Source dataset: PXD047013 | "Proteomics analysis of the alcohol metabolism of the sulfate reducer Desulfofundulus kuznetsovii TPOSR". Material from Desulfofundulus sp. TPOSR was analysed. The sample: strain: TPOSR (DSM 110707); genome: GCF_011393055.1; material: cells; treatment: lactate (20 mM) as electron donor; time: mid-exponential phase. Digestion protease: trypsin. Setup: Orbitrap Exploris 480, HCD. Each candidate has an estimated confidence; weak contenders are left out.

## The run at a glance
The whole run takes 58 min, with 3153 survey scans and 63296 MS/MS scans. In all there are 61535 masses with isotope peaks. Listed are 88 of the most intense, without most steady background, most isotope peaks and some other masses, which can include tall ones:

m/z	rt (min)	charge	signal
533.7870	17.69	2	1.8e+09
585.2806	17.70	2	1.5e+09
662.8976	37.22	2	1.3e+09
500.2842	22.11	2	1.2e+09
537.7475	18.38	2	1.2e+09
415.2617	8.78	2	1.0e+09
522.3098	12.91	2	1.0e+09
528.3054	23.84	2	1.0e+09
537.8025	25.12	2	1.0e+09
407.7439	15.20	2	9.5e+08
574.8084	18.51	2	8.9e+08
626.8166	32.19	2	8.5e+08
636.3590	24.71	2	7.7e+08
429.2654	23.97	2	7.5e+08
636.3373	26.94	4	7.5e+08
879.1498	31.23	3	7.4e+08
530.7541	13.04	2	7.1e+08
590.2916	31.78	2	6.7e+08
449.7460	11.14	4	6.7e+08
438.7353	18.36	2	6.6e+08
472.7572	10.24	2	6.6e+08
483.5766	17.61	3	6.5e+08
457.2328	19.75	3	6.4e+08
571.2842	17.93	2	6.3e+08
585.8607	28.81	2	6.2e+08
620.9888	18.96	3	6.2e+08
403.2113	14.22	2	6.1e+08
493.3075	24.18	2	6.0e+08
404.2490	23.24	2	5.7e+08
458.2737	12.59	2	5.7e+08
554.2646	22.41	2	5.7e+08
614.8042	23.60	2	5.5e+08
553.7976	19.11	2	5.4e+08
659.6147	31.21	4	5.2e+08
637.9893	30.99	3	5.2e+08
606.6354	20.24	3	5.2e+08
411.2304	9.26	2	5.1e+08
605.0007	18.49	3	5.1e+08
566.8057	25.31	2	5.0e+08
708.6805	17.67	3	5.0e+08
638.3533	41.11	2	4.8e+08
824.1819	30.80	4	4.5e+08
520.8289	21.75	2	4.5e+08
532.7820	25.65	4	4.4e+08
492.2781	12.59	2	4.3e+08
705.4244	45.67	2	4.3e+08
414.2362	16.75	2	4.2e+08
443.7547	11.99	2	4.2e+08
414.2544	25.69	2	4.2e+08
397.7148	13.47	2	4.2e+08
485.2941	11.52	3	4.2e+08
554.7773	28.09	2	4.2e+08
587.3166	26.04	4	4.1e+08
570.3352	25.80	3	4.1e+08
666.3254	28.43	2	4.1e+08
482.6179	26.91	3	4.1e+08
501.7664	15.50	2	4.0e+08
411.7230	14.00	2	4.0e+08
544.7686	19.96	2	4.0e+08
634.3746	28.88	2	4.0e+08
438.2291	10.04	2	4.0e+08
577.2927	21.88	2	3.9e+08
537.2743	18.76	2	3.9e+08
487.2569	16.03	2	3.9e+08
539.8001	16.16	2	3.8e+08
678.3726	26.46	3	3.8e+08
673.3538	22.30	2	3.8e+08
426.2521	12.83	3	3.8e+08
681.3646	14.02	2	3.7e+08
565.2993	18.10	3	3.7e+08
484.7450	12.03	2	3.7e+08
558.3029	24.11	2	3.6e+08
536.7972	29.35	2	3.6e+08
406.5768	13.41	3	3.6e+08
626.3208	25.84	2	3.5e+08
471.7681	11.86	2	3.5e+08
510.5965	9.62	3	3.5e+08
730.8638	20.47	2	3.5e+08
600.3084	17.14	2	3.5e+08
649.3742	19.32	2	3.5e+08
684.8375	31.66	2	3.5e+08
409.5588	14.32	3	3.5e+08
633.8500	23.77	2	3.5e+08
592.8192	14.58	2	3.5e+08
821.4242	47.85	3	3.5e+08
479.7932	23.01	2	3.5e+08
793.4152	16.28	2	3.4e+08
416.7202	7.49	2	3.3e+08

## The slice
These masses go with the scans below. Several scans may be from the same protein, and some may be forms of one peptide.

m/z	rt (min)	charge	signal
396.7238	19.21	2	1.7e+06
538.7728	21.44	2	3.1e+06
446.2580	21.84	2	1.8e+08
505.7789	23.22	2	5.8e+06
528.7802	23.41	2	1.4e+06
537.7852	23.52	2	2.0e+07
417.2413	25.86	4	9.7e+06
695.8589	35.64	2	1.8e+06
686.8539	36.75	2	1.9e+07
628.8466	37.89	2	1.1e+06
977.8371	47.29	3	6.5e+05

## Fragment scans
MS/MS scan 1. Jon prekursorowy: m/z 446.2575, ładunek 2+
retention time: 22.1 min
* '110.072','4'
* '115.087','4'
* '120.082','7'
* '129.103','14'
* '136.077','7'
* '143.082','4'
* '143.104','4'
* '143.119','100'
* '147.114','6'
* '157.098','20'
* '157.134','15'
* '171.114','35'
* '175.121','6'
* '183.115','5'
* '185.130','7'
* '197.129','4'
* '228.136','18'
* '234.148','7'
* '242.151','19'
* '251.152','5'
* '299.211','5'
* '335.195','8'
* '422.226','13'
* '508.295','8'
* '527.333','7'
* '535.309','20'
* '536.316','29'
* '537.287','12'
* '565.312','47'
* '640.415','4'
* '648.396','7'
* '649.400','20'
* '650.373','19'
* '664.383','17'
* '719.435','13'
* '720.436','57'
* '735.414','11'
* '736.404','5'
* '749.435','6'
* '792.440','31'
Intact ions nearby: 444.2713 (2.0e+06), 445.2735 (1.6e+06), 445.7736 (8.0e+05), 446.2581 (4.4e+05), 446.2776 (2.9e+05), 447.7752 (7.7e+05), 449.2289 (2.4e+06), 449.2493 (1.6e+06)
Peptide call: VGAVGFSVR, very strong, 99%
Protein: Adenylylsulfate reductase subunit A (SAMN02745219_03058, A0A1M6L506, Desulfofundulus thermosubterraneus)
Fragment matches:
* 175.121 = y1
* 508.295 = y4
* 565.312 = y5
* 664.383 = y6
* 735.414 = y7
* 792.440 = y8
* 157.098 = b2
* 228.136 = b3
* 129.103 = a2
* 120.082 = immonium F

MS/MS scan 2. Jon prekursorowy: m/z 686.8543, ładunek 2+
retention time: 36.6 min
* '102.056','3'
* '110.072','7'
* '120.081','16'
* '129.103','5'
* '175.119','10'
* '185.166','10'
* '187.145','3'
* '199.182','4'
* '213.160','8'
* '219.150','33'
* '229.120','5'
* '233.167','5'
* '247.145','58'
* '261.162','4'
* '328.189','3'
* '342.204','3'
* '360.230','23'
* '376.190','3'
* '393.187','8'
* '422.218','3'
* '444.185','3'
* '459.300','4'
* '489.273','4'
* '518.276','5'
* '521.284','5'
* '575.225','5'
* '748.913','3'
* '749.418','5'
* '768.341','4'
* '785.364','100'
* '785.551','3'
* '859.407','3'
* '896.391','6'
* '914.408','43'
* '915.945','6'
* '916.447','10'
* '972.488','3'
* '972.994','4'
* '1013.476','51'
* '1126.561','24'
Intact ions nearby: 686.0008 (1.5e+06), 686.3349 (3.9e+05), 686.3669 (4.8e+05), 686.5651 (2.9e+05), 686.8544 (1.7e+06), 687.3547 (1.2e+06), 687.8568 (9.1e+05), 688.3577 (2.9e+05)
Peptide call: VFIVEPLMD[Dehydrated]GDR, weak, 45%; else VFIVEPLMDGD[Dehydrated]R, weak, 45%
These differ only in where the modification sits.
Protein: Adenylylsulfate reductase subunit A (SAMN02745219_03058, A0A1M6L506, Desulfofundulus thermosubterraneus)
Fragment matches, taking the likeliest candidate:
* 175.119 = y1
* 444.185 = y4
* 575.225 = y5
* 785.364 = y7
* 393.187 = y7(2+)
* 914.408 = y8
* 1013.476 = y9
* 1126.561 = y10
* 247.145 = b2
* 360.230 = b3
* 459.300 = b4
* 768.341 = y7-17
* 896.391 = y8-18
* 219.150 = a2
* 185.166 = int IV-28
* 213.160 = int IV
* 229.120 = int VE
* 233.167 = int FI-28
* 261.162 = int FI
* 342.204 = int IVE
* 489.273 = int FIVE
* 102.056 = immonium E
* 120.081 = immonium F

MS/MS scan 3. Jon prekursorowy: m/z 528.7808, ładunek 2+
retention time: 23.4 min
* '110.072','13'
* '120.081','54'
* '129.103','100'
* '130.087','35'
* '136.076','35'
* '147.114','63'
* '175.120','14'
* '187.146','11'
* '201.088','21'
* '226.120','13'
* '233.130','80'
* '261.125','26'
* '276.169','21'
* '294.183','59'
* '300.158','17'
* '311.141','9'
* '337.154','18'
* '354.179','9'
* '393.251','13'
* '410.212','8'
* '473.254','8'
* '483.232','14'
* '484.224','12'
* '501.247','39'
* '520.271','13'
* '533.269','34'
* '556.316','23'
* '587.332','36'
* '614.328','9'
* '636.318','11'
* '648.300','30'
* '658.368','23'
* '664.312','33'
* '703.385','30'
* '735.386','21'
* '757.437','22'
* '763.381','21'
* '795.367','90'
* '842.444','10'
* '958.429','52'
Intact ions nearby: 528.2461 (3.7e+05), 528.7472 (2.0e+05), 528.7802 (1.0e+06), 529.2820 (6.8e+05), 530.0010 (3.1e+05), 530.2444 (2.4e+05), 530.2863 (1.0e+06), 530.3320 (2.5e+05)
Peptide call: [Glu->pyro-Glu]-ENKFYVFK, moderate, 75%; else another sequence or form, very weak, 25%
Protein: Adenylylsulfate reductase subunit A (SAMN02745219_03058, A0A1M6L506, Desulfofundulus thermosubterraneus), if the peptide is right
Fragment matches:
* 147.114 = y1
* 294.183 = y2
* 393.251 = y3
* 556.316 = y4
* 703.385 = y5
* 354.179 = b3
* 501.247 = b4
* 664.312 = b5
* 763.381 = b6
* 129.103 = y1-18
* 130.087 = y1-17
* 337.154 = b3-17
* 483.232 = b4-18
* 484.224 = b4-17
* 473.254 = a4
* 636.318 = a5
* 735.386 = a6
* 520.271 = precursor-17(2+)
* 311.141 = int FY
* 410.212 = int FYV
* 120.081 = immonium F
* 136.076 = immonium Y

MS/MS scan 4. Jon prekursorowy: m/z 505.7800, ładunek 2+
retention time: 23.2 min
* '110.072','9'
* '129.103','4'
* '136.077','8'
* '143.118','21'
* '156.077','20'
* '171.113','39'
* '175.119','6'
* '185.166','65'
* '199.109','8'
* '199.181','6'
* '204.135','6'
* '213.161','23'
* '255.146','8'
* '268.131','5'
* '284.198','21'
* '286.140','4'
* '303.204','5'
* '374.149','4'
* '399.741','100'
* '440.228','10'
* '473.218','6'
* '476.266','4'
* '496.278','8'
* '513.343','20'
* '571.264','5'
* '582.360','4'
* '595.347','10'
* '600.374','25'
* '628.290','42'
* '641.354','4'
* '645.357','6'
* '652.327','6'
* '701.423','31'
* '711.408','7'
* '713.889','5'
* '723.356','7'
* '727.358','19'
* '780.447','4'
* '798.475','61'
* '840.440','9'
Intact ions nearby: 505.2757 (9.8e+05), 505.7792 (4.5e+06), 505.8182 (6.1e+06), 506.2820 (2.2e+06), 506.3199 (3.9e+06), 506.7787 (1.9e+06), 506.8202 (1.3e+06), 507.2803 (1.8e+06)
Peptide call: AVLVGMGGAVH, very strong, 99%
Protein: Adenylylsulfate reductase subunit A (SAMN02745219_03058, A0A1M6L506, Desulfofundulus thermosubterraneus)
Fragment matches:
* 156.077 = y1
* 255.146 = y2
* 440.228 = y5
* 571.264 = y6
* 286.140 = y6(2+)
* 628.290 = y7
* 727.358 = y8
* 840.440 = y9
* 171.113 = b2
* 284.198 = b3
* 143.118 = a2
* 110.072 = immonium H

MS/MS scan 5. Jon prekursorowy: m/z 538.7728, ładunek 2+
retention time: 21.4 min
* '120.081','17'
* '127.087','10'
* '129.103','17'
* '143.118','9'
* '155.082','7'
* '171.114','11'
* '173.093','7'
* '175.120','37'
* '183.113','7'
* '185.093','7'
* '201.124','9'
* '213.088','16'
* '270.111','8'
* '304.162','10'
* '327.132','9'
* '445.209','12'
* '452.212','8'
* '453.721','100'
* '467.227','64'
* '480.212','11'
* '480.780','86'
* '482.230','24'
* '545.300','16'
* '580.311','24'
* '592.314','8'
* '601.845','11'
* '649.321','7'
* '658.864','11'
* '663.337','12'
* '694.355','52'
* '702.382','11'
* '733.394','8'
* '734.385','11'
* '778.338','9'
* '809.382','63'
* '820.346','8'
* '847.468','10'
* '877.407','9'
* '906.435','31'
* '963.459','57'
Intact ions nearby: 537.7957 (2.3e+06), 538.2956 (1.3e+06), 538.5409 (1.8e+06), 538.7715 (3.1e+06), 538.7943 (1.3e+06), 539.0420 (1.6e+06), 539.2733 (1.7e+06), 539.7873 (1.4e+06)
Peptide call: LGPDNIYER, very strong, 99%
Protein: Adenylylsulfate reductase subunit A (SAMN02745219_03058, A0A1M6L506, Desulfofundulus thermosubterraneus)
Fragment matches:
* 175.120 = y1
* 304.162 = y2
* 467.227 = y3
* 580.311 = y4
* 694.355 = y5
* 809.382 = y6
* 906.435 = y7
* 453.721 = y7(2+)
* 963.459 = y8
* 482.230 = y8(2+)
* 171.114 = b2
* 445.209 = y7-17(2+)
* 480.212 = b5-17
* 592.314 = b6-18
* 143.118 = a2
* 127.087 = int GP-28
* 155.082 = int GP
* 185.093 = int PD-28
* 213.088 = int PD
* 270.111 = int GPD
* 327.132 = int PDN

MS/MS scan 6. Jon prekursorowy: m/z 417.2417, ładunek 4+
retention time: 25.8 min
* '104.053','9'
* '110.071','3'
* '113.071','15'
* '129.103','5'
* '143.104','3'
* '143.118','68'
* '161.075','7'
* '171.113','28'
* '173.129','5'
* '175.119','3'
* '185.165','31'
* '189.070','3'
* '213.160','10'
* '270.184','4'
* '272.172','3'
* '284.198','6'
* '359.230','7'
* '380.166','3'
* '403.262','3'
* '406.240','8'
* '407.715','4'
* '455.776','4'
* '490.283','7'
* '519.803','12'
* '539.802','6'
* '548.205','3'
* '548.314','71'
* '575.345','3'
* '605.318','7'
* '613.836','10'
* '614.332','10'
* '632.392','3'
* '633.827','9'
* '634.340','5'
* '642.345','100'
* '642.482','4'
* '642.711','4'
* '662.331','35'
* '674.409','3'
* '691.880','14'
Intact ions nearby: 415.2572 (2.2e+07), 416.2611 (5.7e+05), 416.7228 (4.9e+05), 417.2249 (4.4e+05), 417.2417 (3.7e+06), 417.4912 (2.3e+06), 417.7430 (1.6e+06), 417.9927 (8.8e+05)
Against scan 4, the neutral mass is about 655.39 Da heavier. The peaks in common include scan 4's b2 and b3. Moved by the same mass, divided by the ion's charge: that scan's y6(2+) to 613.836 (y11(2+) here).
Peptide call: AVLVGMGGAVHVFRPR, very strong, 99%
Protein: Adenylylsulfate reductase subunit A (SAMN02745219_03058, A0A1M6L506, Desulfofundulus thermosubterraneus)
Fragment matches:
* 175.119 = y1
* 272.172 = y2
* 575.345 = y4
* 674.409 = y5
* 406.240 = y6(2+)
* 455.776 = y7(2+)
* 519.803 = y9(2+)
* 548.314 = y10(2+)
* 613.836 = y11(2+)
* 642.345 = y12(2+)
* 691.880 = y13(2+)
* 171.113 = b2
* 284.198 = b3
* 539.802 = y10-17(2+)
* 605.318 = y11-17(2+)
* 633.827 = y12-17(2+)
* 143.118 = a2
* 161.075 = int GM-28
* 185.165 = int VL-28
* 189.070 = int GM
* 213.160 = int VL
* 270.184 = int LVG
* 104.053 = immonium M
* 110.071 = immonium H
* 614.332 = y11(2+) 13C

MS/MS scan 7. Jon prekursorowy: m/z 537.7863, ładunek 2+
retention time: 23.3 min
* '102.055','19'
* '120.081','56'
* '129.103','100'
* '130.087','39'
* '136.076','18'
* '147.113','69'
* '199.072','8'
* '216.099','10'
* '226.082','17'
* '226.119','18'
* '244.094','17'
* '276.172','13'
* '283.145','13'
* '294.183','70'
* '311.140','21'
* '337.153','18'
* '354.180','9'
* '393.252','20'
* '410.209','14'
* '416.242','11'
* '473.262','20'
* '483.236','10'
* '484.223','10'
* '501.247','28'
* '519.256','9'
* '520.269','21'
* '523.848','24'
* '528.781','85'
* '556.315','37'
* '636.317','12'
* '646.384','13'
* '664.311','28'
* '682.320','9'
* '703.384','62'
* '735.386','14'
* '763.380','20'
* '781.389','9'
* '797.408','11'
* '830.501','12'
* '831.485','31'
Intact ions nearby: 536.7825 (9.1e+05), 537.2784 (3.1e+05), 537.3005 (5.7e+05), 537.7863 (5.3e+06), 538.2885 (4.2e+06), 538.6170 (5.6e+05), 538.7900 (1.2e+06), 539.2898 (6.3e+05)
Peptide call: ENKFYVFK, very strong, 99%
Protein: Adenylylsulfate reductase subunit A (SAMN02745219_03058, A0A1M6L506, Desulfofundulus thermosubterraneus)
Fragment matches:
* 147.113 = y1
* 294.183 = y2
* 393.252 = y3
* 556.315 = y4
* 703.384 = y5
* 831.485 = y6
* 416.242 = y6(2+)
* 473.262 = y7(2+)
* 244.094 = b2
* 519.256 = b4
* 682.320 = b5
* 781.389 = b6
* 129.103 = y1-18
* 130.087 = y1-17
* 276.172 = y2-18
* 226.082 = b2-18
* 354.180 = b3-18
* 501.247 = b4-18
* 664.311 = b5-18
* 763.380 = b6-18
* 102.055 = a1
* 216.099 = a2
* 528.781 = precursor-18(2+)
* 283.145 = int FY-28
* 311.140 = int FY
* 410.209 = int FYV
* 120.081 = immonium F
* 136.076 = immonium Y

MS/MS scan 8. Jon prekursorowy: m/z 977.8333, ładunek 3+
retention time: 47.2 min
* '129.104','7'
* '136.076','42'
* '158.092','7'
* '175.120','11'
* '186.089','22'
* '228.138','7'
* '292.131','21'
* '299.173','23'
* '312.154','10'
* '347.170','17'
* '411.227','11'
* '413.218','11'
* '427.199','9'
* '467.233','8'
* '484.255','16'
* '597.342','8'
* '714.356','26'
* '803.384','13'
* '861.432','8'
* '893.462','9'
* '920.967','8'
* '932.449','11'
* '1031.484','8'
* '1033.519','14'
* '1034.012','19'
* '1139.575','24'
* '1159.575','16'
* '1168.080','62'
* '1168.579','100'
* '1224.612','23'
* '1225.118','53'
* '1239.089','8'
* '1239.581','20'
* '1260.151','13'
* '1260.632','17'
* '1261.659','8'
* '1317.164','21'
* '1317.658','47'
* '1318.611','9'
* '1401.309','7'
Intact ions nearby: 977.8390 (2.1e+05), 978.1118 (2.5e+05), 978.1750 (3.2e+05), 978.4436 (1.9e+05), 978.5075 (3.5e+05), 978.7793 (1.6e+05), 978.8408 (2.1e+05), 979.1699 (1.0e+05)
Peptide call: NALNALGPDNIYERVFIVEPLMDGDR, strong, 90%
Protein: Adenylylsulfate reductase subunit A (SAMN02745219_03058, A0A1M6L506, Desulfofundulus thermosubterraneus)
Fragment matches:
* 175.120 = y1
* 347.170 = y3
* 803.384 = y7
* 1031.484 = y9
* 1139.575 = y19(2+)
* 1168.080 = y20(2+)
* 1224.612 = y21(2+)
* 1260.151 = y22(2+)
* 1317.164 = y23(2+)
* 186.089 = b2
* 299.173 = b3
* 413.218 = b4
* 484.255 = b5
* 597.342 = b6
* 1159.575 = y20-17(2+)
* 467.233 = b5-17
* 158.092 = a2
* 228.138 = int LN
* 136.076 = immonium Y
* 1168.579 = y20(2+) 13C
* 1225.118 = y21(2+) 13C
* 1317.658 = y23(2+) 13C

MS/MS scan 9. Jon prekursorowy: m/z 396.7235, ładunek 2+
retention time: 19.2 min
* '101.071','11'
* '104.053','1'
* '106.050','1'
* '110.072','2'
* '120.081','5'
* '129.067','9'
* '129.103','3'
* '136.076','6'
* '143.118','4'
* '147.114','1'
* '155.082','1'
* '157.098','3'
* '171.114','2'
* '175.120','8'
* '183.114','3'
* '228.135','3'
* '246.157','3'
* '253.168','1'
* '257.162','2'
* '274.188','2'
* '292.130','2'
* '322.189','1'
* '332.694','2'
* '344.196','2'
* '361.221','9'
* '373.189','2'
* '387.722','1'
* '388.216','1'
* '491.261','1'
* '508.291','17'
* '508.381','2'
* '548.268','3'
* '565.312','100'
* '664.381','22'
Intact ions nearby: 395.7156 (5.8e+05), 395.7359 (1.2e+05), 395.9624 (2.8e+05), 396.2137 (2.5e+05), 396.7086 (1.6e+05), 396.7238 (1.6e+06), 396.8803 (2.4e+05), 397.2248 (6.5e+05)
Relative to scan 1, this peptide measures about 99.07 Da lighter. Recurring here: scan 1's y1, y4, y5 and y6. Shifted by that mass: scan 1's b3 to 129.067 (b2 here).
Peptide call: GAVGFSVR, very strong, 99%
Protein: Adenylylsulfate reductase subunit A (SAMN02745219_03058, A0A1M6L506, Desulfofundulus thermosubterraneus)
Fragment matches:
* 175.120 = y1
* 274.188 = y2
* 361.221 = y3
* 508.291 = y4
* 565.312 = y5
* 664.381 = y6
* 332.694 = y6(2+)
* 129.067 = b2
* 228.135 = b3
* 257.162 = y2-17
* 344.196 = y3-17
* 491.261 = y4-17
* 101.071 = a2
* 387.722 = precursor-18(2+)
* 129.103 = int VG-28
* 143.118 = int AV-28
* 157.098 = int VG
* 171.114 = int AV
* 292.130 = int GFS
* 120.081 = immonium F

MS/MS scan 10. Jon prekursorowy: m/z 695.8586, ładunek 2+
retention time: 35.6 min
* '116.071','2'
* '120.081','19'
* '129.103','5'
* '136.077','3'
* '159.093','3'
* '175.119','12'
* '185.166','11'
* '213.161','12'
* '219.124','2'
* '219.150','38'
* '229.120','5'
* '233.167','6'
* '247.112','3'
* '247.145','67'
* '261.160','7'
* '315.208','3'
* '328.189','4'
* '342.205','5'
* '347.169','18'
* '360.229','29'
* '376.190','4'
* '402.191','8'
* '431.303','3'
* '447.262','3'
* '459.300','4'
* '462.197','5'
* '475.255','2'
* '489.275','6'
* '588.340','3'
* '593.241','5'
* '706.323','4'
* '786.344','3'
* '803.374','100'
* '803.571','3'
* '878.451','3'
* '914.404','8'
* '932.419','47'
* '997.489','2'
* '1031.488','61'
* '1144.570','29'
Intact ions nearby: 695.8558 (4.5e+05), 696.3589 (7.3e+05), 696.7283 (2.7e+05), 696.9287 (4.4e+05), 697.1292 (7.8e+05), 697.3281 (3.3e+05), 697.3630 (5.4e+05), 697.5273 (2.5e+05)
Compared with scan 8, the neutral mass is about 1540.78 Da lighter. Shared peaks include that scan's y1, y3, y7 and y9.
Peptide call: VFIVEPLMDGDR, very strong, 99%
Protein: Adenylylsulfate reductase subunit A (SAMN02745219_03058, A0A1M6L506, Desulfofundulus thermosubterraneus)
Fragment matches:
* 175.119 = y1
* 347.169 = y3
* 462.197 = y4
* 593.241 = y5
* 706.323 = y6
* 803.374 = y7
* 402.191 = y7(2+)
* 932.419 = y8
* 1031.488 = y9
* 1144.570 = y10
* 247.145 = b2
* 360.229 = b3
* 459.300 = b4
* 588.340 = b5
* 786.344 = y7-17
* 914.404 = y8-18
* 219.150 = a2
* 431.303 = a4
* 185.166 = int IV-28
* 213.161 = int IV
* 229.120 = int VE
* 233.167 = int FI-28
* 261.160 = int FI
* 342.205 = int IVE
* 489.275 = int FIVE
* 120.081 = immonium F

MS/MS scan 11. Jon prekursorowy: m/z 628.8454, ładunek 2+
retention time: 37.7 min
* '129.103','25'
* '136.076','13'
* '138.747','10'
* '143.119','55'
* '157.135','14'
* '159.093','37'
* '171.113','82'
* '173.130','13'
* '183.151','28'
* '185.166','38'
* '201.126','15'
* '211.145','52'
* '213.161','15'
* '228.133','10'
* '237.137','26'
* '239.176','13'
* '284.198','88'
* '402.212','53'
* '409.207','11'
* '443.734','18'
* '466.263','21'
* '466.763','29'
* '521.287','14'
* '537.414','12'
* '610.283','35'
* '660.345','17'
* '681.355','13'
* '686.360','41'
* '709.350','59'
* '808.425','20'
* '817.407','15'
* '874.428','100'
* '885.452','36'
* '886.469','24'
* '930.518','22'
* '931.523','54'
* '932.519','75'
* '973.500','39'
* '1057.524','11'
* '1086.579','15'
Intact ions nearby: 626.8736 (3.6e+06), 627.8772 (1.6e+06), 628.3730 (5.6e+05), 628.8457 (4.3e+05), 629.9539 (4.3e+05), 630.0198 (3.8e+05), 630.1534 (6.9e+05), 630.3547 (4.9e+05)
Compared with scan 4, the neutral mass is about 246.13 Da heavier. Recurring here: scan 4's b2 and b3. Shifted by that mass, divided by the ion's charge: scan 4's y1 to 402.212 (y3 here), y5 to 686.360 (y7 here), y6 to 817.407 (y8 here), y6(2+) to 409.207 (y8(2+) here), y7 to 874.428 (y9 here).
Peptide call: AVLVGMGGAVHVF, very strong, 99%
Protein: Adenylylsulfate reductase subunit A (SAMN02745219_03058, A0A1M6L506, Desulfofundulus thermosubterraneus)
Fragment matches:
* 402.212 = y3
* 686.360 = y7
* 817.407 = y8
* 409.207 = y8(2+)
* 874.428 = y9
* 973.500 = y10
* 1086.579 = y11
* 171.113 = b2
* 284.198 = b3
* 143.119 = a2
* 228.133 = int GAV

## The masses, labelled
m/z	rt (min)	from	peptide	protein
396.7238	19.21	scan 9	GAVGFSVR	Adenylylsulfate reductase subunit A (A0A1M6L506)
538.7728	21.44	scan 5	LGPDNIYER	Adenylylsulfate reductase subunit A (A0A1M6L506)
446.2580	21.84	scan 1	VGAVGFSVR	Adenylylsulfate reductase subunit A (A0A1M6L506)
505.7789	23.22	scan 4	AVLVGMGGAVH	Adenylylsulfate reductase subunit A (A0A1M6L506)
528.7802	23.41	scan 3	[Glu->pyro-Glu]-ENKFYVFK (uncertain)	Adenylylsulfate reductase subunit A (A0A1M6L506), if the peptide is right
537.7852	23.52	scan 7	ENKFYVFK	Adenylylsulfate reductase subunit A (A0A1M6L506)
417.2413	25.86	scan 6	AVLVGMGGAVHVFRPR	Adenylylsulfate reductase subunit A (A0A1M6L506)
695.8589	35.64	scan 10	VFIVEPLMDGDR	Adenylylsulfate reductase subunit A (A0A1M6L506)
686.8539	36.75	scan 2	VFIVEPLMD[Dehydrated]GDR (site uncertain)	Adenylylsulfate reductase subunit A (A0A1M6L506)
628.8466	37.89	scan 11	AVLVGMGGAVHVF	Adenylylsulfate reductase subunit A (A0A1M6L506)
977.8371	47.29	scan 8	NALNALGPDNIYERVFIVEPLMDGDR	Adenylylsulfate reductase subunit A (A0A1M6L506)

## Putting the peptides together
- Scans 1, 2, 4, 5, 6, 7, 8, 9, 10 and 11: 9 peptides of Adenylylsulfate reductase subunit A (SAMN02745219_03058, A0A1M6L506, Desulfofundulus thermosubterraneus). These scans cover residues 148-173, 175-191 and 194-209 of its 627 residues. Scan 3 may belong here too.